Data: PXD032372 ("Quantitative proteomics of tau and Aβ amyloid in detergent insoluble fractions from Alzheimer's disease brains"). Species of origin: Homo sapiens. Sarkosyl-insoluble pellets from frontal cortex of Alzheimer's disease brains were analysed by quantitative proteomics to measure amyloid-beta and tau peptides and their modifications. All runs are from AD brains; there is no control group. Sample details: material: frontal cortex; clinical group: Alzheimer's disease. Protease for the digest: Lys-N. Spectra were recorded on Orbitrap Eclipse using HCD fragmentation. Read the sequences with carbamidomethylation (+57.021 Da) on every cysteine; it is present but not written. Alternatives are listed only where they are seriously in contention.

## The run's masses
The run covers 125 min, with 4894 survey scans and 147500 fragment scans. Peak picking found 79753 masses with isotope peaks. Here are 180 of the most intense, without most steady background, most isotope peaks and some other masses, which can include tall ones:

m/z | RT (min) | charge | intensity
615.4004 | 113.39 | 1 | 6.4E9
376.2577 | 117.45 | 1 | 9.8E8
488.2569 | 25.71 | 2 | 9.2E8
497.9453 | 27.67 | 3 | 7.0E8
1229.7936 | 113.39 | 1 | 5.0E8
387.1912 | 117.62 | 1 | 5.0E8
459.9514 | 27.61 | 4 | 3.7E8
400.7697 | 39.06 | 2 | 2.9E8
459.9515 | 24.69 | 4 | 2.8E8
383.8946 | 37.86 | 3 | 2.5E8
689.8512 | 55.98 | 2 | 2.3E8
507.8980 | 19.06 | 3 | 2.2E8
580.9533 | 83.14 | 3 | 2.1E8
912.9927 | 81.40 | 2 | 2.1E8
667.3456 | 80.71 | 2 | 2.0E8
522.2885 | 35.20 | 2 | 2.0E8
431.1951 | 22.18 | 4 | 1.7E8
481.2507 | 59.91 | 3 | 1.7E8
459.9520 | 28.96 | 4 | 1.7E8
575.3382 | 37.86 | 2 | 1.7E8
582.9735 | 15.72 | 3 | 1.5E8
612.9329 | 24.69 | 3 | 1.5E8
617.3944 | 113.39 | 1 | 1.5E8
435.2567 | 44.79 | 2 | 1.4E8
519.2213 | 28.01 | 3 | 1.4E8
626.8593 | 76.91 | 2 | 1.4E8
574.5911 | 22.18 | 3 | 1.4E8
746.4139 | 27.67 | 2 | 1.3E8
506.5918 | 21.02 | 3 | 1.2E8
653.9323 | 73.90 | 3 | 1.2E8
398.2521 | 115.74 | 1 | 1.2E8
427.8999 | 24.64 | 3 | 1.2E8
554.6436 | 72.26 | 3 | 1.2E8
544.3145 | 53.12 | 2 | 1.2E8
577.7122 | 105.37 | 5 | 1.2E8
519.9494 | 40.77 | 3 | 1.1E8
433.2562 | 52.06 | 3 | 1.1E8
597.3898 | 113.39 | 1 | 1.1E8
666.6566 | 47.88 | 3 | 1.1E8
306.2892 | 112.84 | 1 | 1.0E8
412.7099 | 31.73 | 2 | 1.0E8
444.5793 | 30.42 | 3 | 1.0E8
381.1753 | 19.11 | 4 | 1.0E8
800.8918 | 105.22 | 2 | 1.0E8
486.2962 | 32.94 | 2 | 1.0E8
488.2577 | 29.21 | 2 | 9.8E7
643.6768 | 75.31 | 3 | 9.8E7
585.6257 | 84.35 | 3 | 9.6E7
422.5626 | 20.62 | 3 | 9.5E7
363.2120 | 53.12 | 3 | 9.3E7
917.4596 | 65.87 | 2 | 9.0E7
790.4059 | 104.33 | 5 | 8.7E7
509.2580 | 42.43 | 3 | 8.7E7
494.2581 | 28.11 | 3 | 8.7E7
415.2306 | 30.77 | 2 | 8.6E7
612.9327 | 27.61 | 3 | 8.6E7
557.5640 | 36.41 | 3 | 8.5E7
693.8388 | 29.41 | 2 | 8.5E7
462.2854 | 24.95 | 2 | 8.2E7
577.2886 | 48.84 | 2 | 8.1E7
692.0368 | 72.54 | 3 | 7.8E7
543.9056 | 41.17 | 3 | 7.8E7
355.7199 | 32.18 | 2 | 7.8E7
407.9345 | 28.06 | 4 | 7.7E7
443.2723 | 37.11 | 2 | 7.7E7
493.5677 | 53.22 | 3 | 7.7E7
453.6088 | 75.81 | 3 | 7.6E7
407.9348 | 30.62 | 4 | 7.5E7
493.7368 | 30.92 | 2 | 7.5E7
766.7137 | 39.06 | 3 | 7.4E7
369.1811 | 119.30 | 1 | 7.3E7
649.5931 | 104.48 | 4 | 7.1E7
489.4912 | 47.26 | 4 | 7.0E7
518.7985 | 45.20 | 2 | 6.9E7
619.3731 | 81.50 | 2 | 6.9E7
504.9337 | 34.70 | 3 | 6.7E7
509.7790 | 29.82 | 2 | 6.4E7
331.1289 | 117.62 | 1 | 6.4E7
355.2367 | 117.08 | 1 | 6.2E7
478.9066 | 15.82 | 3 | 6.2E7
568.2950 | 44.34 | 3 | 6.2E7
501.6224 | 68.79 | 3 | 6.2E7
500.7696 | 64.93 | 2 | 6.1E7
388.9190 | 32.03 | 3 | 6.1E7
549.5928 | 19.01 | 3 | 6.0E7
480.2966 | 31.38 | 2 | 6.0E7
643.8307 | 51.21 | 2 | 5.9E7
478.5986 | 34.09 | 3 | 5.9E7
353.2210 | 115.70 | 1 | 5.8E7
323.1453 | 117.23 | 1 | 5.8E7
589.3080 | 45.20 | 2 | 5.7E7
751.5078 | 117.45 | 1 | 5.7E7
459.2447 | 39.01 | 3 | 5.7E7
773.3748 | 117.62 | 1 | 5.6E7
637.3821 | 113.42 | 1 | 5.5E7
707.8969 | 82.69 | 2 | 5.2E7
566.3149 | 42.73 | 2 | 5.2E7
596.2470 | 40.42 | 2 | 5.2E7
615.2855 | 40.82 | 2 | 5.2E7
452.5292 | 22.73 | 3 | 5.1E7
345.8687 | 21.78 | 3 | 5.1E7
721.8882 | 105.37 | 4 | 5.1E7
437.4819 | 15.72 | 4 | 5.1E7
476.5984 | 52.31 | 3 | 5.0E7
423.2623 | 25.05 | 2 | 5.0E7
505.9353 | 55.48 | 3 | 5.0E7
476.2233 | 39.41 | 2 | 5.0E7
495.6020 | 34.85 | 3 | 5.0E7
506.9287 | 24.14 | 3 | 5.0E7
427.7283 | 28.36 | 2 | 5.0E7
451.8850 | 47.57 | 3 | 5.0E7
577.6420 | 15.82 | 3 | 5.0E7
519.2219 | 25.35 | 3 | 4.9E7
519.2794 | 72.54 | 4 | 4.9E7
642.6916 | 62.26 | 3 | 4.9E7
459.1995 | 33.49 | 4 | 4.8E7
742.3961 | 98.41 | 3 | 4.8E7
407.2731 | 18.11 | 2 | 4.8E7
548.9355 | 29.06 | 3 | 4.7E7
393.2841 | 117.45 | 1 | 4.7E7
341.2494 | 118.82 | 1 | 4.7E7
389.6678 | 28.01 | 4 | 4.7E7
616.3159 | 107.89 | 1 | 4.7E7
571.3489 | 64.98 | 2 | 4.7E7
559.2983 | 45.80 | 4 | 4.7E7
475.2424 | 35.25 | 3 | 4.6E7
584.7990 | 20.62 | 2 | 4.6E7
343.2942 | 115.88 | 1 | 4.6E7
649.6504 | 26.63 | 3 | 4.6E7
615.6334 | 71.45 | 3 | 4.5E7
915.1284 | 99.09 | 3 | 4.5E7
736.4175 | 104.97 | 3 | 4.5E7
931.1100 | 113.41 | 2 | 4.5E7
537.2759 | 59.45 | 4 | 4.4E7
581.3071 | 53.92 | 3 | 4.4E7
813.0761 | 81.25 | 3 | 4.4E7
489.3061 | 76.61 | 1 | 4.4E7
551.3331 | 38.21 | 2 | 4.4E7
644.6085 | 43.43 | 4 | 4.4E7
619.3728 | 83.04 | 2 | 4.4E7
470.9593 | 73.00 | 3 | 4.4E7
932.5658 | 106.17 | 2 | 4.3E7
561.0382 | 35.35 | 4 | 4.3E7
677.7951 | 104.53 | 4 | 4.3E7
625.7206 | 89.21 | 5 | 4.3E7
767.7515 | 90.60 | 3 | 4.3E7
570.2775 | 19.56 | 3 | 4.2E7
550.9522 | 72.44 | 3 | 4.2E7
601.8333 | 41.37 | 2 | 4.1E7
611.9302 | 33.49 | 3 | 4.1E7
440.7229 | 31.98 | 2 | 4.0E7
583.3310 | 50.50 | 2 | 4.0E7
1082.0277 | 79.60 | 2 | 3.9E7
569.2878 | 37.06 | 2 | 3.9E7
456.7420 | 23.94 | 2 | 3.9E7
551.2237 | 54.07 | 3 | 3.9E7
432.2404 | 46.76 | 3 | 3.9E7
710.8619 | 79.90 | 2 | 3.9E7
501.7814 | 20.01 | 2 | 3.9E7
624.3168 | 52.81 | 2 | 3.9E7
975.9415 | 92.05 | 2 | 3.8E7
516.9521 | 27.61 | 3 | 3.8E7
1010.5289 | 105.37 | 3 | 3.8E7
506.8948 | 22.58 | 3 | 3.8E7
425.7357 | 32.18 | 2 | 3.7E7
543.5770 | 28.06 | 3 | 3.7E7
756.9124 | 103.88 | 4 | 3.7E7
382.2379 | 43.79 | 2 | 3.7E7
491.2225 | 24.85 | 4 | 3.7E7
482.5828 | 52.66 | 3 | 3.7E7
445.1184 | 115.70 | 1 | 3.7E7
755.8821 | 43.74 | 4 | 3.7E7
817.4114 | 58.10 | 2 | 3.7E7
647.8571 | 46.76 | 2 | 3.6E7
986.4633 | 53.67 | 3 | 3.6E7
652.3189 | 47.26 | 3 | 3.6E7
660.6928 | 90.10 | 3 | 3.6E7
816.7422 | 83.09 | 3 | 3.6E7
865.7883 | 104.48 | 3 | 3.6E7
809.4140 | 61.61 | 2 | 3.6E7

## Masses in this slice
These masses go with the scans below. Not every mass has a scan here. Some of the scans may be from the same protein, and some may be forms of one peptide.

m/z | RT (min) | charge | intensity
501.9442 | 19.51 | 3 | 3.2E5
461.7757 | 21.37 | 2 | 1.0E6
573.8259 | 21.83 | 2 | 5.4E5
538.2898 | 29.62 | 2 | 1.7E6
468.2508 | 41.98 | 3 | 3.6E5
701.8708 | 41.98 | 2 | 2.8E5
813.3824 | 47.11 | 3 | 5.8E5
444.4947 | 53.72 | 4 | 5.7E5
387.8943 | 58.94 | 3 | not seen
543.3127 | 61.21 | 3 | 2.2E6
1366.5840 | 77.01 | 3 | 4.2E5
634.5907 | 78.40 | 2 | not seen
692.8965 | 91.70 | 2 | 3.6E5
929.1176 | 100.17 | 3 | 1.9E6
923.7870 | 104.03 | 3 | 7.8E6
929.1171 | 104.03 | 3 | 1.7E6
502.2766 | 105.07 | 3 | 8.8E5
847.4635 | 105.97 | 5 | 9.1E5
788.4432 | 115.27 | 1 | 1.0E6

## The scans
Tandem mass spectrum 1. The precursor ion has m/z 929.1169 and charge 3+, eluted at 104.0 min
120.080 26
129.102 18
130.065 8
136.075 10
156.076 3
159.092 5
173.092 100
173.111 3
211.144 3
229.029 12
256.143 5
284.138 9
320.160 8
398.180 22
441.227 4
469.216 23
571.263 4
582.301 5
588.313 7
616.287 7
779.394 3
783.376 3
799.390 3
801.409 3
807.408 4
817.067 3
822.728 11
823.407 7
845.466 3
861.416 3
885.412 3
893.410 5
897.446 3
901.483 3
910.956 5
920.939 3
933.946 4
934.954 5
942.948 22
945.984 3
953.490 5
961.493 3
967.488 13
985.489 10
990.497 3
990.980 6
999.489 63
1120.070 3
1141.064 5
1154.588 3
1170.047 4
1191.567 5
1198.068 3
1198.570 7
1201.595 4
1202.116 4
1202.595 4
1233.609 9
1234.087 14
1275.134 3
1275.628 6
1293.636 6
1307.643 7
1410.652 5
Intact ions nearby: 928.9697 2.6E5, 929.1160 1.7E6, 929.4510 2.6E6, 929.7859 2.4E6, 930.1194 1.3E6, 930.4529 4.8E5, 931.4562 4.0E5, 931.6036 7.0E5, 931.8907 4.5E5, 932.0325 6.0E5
Explained peaks: 173.092: y2+ +PG | 320.160: y3+ +F | 159.092: b3++ +KTS | 845.466: b9+ | 1191.567: b12+ +CAD | 783.376: b15++ +ARM[+15.9949] | 893.410: b17++ +YG | 942.948: b18++ +V | 999.489: b19++ +L | 1141.064: b21++ +PW | 1198.068: b22++ +N | 1233.609: b23++ +A | 933.946: b18-H2O++ | 990.497: b19-H2O++ | 990.980: b19-NH3++ | 211.144: internal LP | 256.143: internal PW-CO | 284.138: internal PW | 398.180: internal PWN | 469.216: internal PWNA | 616.287: internal PWNAF | 120.080: immonium F | 136.075: immonium Y | 1198.570: b22++ M+1
Sequence: KTSASIGSLCADARM[+15.9949]YGVLPWNAFPG
Assignment confidence: good
Source protein: Myelin proteolipid protein (PLP1, P60201)

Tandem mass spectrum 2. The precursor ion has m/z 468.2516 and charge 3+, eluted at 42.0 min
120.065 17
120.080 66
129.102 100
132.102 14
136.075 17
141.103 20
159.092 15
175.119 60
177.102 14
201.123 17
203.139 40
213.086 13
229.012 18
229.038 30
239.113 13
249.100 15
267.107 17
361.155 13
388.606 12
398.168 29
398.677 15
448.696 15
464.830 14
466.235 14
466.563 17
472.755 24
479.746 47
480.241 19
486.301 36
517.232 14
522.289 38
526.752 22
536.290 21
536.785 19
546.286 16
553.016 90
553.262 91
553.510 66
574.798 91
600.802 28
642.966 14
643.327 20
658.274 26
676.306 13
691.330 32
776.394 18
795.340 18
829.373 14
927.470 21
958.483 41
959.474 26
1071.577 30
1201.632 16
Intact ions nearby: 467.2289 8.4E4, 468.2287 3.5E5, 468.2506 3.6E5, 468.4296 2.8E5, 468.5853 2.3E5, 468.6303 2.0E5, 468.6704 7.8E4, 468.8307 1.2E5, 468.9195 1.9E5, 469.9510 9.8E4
Explained peaks: 203.139: y2+ +LA | 129.102: b2++ +KK | 958.483: b8+ | 479.746: b8++ | 1071.577: b9+ +L | 536.290: b9++ | 600.802: b10++ +E
Sequence: KKLQEESDLELA
Assignment confidence: good
Source protein: Eukaryotic translation initiation factor 3 subunit J (EIF3J, O75822)

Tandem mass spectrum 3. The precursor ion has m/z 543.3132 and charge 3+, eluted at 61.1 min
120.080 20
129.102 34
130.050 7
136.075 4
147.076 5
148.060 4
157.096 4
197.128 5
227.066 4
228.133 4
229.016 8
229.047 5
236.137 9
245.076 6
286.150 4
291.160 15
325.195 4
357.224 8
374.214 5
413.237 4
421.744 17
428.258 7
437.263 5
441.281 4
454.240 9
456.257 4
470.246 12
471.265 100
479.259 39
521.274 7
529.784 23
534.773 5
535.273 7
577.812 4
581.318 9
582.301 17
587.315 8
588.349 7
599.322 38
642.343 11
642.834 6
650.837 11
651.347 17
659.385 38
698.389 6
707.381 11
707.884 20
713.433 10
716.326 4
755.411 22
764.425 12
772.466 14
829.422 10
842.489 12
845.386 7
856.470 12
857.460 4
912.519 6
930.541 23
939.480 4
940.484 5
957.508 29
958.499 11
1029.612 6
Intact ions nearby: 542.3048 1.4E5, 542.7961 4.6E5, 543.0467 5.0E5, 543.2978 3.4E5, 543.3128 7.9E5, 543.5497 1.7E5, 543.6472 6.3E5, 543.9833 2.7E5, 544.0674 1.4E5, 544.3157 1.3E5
Explained peaks: 147.076: y1+ +Q | 374.214: y3+ +AR | 471.265: y4+ +P | 236.137: y4++ | 599.322: y5+ +Q | 698.389: y6+ +V | 755.411: y7+ +G | 856.470: y8+ +T | 441.281: b4+ | 588.349: b5+ +F | 659.385: b6+ +A | 772.466: b7+ +L | 437.263: b8++ +T | 930.541: b9+ +G | 1029.612: b10+ +V | 130.050: y1-NH3+ | 286.150: y2-NH3+ | 454.240: y4-NH3+ | 582.301: y5-NH3+ | 428.258: b8-H2O++ | 912.519: b9-H2O+ | 129.102: internal GV-CO | 157.096: internal GV | 228.133: internal VQ | 325.195: internal PAR | 120.080: immonium F
Sequence: KAQLFALTGVQPARQ
Assignment confidence: firm
Source protein: Ubiquitin carboxyl-terminal hydrolase 14 (USP14, P54578)

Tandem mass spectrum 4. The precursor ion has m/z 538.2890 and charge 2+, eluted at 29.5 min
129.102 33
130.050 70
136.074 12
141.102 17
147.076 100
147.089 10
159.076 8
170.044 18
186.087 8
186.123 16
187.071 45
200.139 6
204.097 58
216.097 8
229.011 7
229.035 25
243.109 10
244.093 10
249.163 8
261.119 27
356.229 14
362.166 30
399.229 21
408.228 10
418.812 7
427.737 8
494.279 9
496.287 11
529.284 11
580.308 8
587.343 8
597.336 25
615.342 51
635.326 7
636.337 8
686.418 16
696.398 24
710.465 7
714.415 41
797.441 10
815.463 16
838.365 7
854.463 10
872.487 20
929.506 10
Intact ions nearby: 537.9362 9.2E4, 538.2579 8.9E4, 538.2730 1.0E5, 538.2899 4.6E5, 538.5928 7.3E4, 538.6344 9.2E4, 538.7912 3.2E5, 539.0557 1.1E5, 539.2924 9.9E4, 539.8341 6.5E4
Explained peaks: 147.076: y1+ +Q | 204.097: y2+ +G | 261.119: y3+ +G | 362.166: y4+ +T | 186.123: b2+ +GK | 356.229: b4+ +GL | 615.342: b7+ +SAT | 714.415: b8+ +V | 815.463: b9+ +T | 408.228: b9++ | 872.487: b10+ +G | 929.506: b11+ +G | 130.050: y1-NH3+ | 186.087: y2-H2O+ | 187.071: y2-NH3+ | 243.109: y3-H2O+ | 244.093: y3-NH3+ | 496.287: b6-H2O+ | 597.336: b7-H2O+ | 696.398: b8-H2O+ | 797.441: b9-H2O+ | 399.229: b9-H2O++ | 854.463: b10-H2O+ | 427.737: b10-H2O++ | 686.418: a8+ | 529.284: precursor-H2O++ | 159.076: internal SA | 216.097: internal TGG
Sequence: GKGLSATVTGGQ
Assignment confidence: fair

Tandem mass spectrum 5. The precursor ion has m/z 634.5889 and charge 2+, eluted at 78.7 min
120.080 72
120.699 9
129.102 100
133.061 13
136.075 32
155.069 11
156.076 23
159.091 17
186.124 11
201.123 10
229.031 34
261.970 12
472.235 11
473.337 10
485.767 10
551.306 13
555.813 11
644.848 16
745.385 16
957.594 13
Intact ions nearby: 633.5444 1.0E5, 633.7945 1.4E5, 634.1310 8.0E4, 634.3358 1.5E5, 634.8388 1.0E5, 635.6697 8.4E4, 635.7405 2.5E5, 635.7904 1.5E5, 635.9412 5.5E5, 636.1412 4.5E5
Explained peaks: -
Sequence: no confident match

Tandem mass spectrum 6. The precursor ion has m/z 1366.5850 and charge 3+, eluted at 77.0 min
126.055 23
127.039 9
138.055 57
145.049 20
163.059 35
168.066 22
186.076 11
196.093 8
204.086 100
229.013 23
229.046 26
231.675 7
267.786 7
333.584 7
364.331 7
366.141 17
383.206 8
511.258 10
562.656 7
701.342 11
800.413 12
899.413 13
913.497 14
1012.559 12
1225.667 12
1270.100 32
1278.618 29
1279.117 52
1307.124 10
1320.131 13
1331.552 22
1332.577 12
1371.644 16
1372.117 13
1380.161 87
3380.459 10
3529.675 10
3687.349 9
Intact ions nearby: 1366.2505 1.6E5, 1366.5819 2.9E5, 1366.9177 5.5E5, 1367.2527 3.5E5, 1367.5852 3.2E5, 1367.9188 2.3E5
Explained peaks: 383.206: y3+ +HVQ | 511.258: y4+ +Q | 899.413: y7+ +SWD | 1331.552: y11+ | 701.342: b6+ | 800.413: b7+ +V | 913.497: b8+ +I | 1012.559: b9+ +V | 1225.667: b11+ +NV | 138.055: ox HexNAc fragment | 168.066: ox HexNAc-2H2O | 186.076: ox HexNAc-H2O | 204.086: ox HexNAc | 366.141: ox HexHexNAc | 1278.618: Y0++ | 1380.161: Y1++ | 1279.117: Y0++ M+1
Sequence: KTENLDVIVN[+1540.5285]VSDTESWDQHVQ via the M+1 peak
Assignment confidence: good
Source protein: Sodium/potassium-transporting ATPase subunit beta-2 (ATP1B2, P14415)

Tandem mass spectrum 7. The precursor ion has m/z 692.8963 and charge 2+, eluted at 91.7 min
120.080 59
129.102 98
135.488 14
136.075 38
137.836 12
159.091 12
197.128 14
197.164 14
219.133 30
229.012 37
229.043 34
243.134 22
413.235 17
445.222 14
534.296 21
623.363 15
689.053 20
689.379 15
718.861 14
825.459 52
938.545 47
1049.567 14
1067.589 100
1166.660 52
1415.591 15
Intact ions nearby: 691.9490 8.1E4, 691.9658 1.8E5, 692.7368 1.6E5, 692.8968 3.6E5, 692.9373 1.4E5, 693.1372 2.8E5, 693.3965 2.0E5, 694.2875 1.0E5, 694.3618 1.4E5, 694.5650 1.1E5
Explained peaks: 219.133: y2+ +LS | 445.222: b4+ | 825.459: b8+ | 413.235: b8++ | 938.545: b9+ +L | 1067.589: b10+ +E | 534.296: b10++ | 1166.660: b11+ +V | 197.128: internal PV | 243.134: internal LE
Sequence: KVGCPVLALEVLS
Assignment confidence: good
Source protein: DmX-like protein 2 (DMXL2, Q8TDJ6)

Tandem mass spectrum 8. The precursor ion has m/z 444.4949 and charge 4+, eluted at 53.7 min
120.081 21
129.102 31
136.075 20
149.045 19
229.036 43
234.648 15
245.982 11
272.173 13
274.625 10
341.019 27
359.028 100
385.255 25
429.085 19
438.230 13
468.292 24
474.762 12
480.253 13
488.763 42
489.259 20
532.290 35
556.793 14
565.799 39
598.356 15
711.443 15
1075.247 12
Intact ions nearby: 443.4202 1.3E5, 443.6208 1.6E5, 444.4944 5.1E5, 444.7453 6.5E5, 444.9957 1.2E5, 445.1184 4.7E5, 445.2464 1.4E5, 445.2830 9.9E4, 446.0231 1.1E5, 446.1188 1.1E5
Explained peaks: 272.173: y2+ +RP | 385.255: y3+ +I | 532.290: y4+ +M[+15.9949] | 488.763: b8++ | 565.799: b10++ +PG | 468.292: y4-CH4SO+ | 480.253: b8-NH3++ | 556.793: b10-H2O++ | 136.075: immonium Y
Sequence: KYQDRLATPGLM[+15.9949]IRP
Assignment confidence: good
Source protein: Sodium/potassium-transporting ATPase subunit beta-2 (ATP1B2, P14415)

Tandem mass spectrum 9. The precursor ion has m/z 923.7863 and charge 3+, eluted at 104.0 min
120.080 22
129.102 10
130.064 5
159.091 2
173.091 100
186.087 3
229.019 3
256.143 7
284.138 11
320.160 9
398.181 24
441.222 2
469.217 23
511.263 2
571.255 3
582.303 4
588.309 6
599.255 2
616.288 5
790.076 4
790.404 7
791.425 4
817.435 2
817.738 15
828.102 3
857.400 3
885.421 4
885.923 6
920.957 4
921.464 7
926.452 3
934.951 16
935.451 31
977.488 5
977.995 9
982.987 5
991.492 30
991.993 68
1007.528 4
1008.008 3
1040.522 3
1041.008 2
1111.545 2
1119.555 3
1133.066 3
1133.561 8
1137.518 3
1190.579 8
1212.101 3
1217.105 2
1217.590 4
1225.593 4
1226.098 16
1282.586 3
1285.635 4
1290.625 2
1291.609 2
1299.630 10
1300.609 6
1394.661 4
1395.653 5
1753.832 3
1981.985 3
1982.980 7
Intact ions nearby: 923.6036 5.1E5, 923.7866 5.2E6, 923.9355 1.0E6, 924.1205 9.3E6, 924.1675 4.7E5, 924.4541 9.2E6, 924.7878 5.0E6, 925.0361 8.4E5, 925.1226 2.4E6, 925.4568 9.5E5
Against scan 1, this peptide measures about 15.99 Da lighter. Shared peaks include that scan's y2+ and y3+. Moved by the same mass, divided by the ion's charge: scan 1's b17++ to 885.421, b18++ to 934.951, b19++ to 991.492, b21++ to 1133.066, b23++ to 1225.593.
Explained peaks: 173.091: y2+ +PG | 320.160: y3+ +F | 885.421: b17++ | 934.951: b18++ +V | 1981.985: b19+ +L | 991.492: b19++ | 1133.066: b21++ +PW | 1225.593: b23++ +NA | 1040.522: y10-NH3+ | 926.452: b18-NH3++ | 982.987: b19-NH3++ | 1290.625: b24-NH3++ | 398.181: internal PWN | 469.217: internal PWNA | 511.263: internal LPWN | 616.288: internal PWNAF | 120.080: immonium F | 159.091: immonium W | 885.923: b17++ M+1 | 935.451: b18++ M+1 | 991.993: b19++ M+1
Sequence: KTSASIGSLCADARMYGVLPWNAFPG
Assignment confidence: tentative
Source protein: Myelin proteolipid protein (PLP1, P60201), if the peptide is right

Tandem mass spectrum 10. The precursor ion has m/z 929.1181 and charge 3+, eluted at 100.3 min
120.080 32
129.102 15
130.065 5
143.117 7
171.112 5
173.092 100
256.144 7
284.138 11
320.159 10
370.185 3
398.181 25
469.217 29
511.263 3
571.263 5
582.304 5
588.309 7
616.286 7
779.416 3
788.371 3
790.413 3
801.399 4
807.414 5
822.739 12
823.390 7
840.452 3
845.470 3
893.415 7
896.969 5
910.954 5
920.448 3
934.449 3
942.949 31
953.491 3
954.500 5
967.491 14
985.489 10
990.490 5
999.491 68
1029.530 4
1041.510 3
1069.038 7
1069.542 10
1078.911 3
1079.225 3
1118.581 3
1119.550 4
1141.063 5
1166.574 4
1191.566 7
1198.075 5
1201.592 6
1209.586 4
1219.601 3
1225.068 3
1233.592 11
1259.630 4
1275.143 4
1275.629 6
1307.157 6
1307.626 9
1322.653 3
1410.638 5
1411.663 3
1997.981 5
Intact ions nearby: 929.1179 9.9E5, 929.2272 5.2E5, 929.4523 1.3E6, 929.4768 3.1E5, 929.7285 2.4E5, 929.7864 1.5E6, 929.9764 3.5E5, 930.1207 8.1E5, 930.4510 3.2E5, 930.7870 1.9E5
Same precursor as scan 1, but 4 min earlier. Shared peaks include that scan's b17++, b18++, b19++, b21++, b22++, b23++, y2+ and y3+.
Explained peaks: 173.092: y2+ +PG | 320.159: y3+ +F | 788.371: y7+ | 845.470: b9+ | 1191.566: b12+ +CAD | 893.415: b17++ | 942.949: b18++ +V | 1997.981: b19+ +L | 999.491: b19++ | 1141.063: b21++ +PW | 1198.075: b22++ +N | 1233.592: b23++ +A | 990.490: b19-H2O++ | 143.117: internal IG-CO | 171.112: internal IG | 256.144: internal PW-CO | 284.138: internal PW | 398.181: internal PWN | 469.217: internal PWNA | 511.263: internal LPWN | 616.286: internal PWNAF | 120.080: immonium F
Sequence: KTSASIGSLCADARM[+15.9949]YGVLPWNAFPG
Assignment confidence: good
Source protein: Myelin proteolipid protein (PLP1, P60201)

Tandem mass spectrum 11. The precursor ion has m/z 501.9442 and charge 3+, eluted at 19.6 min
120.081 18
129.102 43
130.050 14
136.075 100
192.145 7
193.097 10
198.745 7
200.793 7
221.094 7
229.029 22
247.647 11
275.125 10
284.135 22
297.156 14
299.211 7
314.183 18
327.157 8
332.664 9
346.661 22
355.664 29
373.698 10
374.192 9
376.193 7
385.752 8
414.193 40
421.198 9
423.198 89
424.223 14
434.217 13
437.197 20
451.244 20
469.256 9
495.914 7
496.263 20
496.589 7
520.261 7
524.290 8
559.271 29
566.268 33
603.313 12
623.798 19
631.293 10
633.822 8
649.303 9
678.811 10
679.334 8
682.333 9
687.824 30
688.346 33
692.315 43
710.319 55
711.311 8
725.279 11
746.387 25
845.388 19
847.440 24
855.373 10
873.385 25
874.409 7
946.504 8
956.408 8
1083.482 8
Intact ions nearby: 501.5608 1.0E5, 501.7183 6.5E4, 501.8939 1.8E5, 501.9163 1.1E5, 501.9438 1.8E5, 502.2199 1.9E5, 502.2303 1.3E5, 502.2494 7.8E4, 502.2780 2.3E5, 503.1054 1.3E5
Explained peaks: 376.193: y4+ | 746.387: y8+ | 373.698: y8++ | 847.440: y9+ +T | 424.223: y9++ | 946.504: y10+ +V | 603.313: y13++ +SAT | 299.211: b3+ +KGL | 496.263: precursor-NH3+++
Sequence: KGLSATVTGGQKGRGS
Assignment confidence: good
Source protein: Myelin proteolipid protein (PLP1, P60201)

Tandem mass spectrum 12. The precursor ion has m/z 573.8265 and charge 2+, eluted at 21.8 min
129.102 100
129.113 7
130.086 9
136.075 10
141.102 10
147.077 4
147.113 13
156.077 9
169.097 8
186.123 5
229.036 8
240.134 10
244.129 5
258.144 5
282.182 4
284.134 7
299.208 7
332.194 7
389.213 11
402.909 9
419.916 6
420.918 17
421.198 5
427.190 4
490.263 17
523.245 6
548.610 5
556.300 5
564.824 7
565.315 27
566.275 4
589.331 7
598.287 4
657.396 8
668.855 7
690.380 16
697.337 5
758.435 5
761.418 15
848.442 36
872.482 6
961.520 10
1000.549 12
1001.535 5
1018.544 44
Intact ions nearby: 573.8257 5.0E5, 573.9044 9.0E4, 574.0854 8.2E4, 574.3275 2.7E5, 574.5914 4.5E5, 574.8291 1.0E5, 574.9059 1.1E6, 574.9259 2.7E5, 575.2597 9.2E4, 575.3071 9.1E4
Against scan 11, the neutral mass is about 357.17 Da lighter. The peaks in common include scan 11's b3+. Moved by the same mass: scan 11's y8+ to 389.213 (y4+ here), y9+ to 490.263 (y5+ here), y10+ to 589.331 (y6+ here).
Explained peaks: 147.113: y1+ +K | 332.194: y3+ +GQ | 389.213: y4+ +G | 490.263: y5+ +T | 589.331: y6+ +V | 690.380: y7+ +T | 761.418: y8+ +A | 848.442: y9+ +S | 961.520: y10+ +L | 1018.544: y11+ +G | 186.123: b2+ +KG | 299.208: b3+ +L | 657.396: b7+ | 758.435: b8+ +T | 872.482: b10+ +GG | 1000.549: b11+ +Q | 129.102: y1-H2O+ | 130.086: y1-NH3+ | 258.144: y2-NH3+ | 1001.535: y11-NH3+ | 169.097: b2-NH3+ | 282.182: b3-NH3+ | 564.824: precursor-H2O++ | 565.315: precursor-NH3++
Sequence: KGLSATVTGGQK
Assignment confidence: firm
Source protein: Myelin proteolipid protein (PLP1, P60201)

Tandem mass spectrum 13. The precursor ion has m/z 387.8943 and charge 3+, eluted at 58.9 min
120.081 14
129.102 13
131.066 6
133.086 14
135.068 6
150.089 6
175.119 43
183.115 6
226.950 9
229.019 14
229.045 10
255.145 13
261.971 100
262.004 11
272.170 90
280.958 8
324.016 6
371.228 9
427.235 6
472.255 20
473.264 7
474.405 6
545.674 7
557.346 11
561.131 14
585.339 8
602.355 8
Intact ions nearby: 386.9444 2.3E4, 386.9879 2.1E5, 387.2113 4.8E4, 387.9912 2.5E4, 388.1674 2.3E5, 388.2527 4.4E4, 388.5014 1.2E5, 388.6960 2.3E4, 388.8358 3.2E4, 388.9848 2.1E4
Explained peaks: -
Sequence: unassigned

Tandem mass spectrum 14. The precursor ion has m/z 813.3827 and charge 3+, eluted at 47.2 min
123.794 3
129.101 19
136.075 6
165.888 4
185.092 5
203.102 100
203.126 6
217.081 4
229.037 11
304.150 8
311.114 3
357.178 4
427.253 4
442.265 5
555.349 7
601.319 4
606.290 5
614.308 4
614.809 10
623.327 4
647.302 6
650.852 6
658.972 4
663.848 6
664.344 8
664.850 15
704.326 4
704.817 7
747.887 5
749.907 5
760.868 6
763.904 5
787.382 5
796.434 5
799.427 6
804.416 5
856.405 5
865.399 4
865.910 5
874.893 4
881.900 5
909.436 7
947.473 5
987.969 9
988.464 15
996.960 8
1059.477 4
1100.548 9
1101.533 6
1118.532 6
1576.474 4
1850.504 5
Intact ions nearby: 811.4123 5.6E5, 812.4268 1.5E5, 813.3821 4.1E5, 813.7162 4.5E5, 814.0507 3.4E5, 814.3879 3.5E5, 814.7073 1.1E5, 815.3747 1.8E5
Explained peaks: 203.102: y2+ +PS | 304.150: y3+ +T | 865.399: y10+ | 442.265: b4+ | 555.349: b5+ +I | 799.427: b7+ +ED | 1100.548: b10+ +DSV | 787.382: b14++ | 996.960: b19++ | 1118.532: b22++ +AAT | 185.092: y2-H2O+ | 357.178: y4-H2O+ | 865.910: b16-NH3++ | 987.969: b19-H2O++ | 988.464: b19-NH3++ | 1059.477: b21-NH3++ | 217.081: internal TD | 427.253: internal LEAI
Sequence: KLEAIEDDSVKETDSSSASAATPS
Assignment confidence: good
Source protein: Ubiquitin carboxyl-terminal hydrolase 14 (USP14, P54578)

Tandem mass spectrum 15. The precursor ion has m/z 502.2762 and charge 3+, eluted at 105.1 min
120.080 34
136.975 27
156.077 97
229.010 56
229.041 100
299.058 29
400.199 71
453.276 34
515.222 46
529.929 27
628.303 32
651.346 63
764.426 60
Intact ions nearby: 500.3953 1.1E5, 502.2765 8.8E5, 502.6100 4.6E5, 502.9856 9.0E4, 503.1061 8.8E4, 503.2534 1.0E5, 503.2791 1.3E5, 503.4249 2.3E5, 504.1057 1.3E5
Explained peaks: 156.077: y1+ +H | 400.199: y3+ +PF | 515.222: y4+ +D | 628.303: y5+ +I | 651.346: b5+ | 764.426: b6+ +I | 120.080: immonium F
Sequence: KFFEVILIDPFH
Assignment confidence: firm
Source protein: Large ribosomal subunit protein eL15 (RPL15, P61313)

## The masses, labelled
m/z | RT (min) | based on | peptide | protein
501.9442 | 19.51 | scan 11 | KGLSATVTGGQKGRGS | PLP1
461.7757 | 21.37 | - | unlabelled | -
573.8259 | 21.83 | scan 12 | KGLSATVTGGQK | PLP1
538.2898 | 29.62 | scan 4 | GKGLSATVTGGQ (uncertain) | -
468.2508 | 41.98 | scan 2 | KKLQEESDLELA | EIF3J
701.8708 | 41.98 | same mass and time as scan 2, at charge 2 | KKLQEESDLELA | EIF3J
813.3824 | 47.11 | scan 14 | KLEAIEDDSVKETDSSSASAATPS | USP14
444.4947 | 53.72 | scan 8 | KYQDRLATPGLM[+15.9949]IRP | ATP1B2
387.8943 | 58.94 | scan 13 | unlabelled | -
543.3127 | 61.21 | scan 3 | KAQLFALTGVQPARQ | USP14
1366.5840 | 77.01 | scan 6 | KTENLDVIVN[+1540.5285]VSDTESWDQHVQ via the M+1 peak | ATP1B2
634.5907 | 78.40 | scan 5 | unlabelled | -
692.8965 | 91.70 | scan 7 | KVGCPVLALEVLS | DMXL2
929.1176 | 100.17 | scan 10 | KTSASIGSLCADARM[+15.9949]YGVLPWNAFPG | PLP1
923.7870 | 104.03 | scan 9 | KTSASIGSLCADARMYGVLPWNAFPG (uncertain) | PLP1, if the peptide is right
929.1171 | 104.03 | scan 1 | KTSASIGSLCADARM[+15.9949]YGVLPWNAFPG | PLP1
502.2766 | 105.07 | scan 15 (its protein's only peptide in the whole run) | KFFEVILIDPFH | RPL15 (rests on one peptide)
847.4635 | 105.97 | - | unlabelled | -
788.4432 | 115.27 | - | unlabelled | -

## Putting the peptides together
- Scans 1, 10, 11 and 12: 3 peptides of Myelin proteolipid protein (PLP1, P60201). These scans cover residues 111-126 and 192-217 of its 277 residues. Scan 9 may belong here too.
- Scans 3 and 14: 2 peptides of Ubiquitin carboxyl-terminal hydrolase 14 (USP14, P54578). These scans cover residues 30-44 and 214-237 of its 494 residues.
- Scans 6 and 8: 2 peptides of Sodium/potassium-transporting ATPase subunit beta-2 (ATP1B2, P14415). These scans cover residues 72-108 of its 290 residues.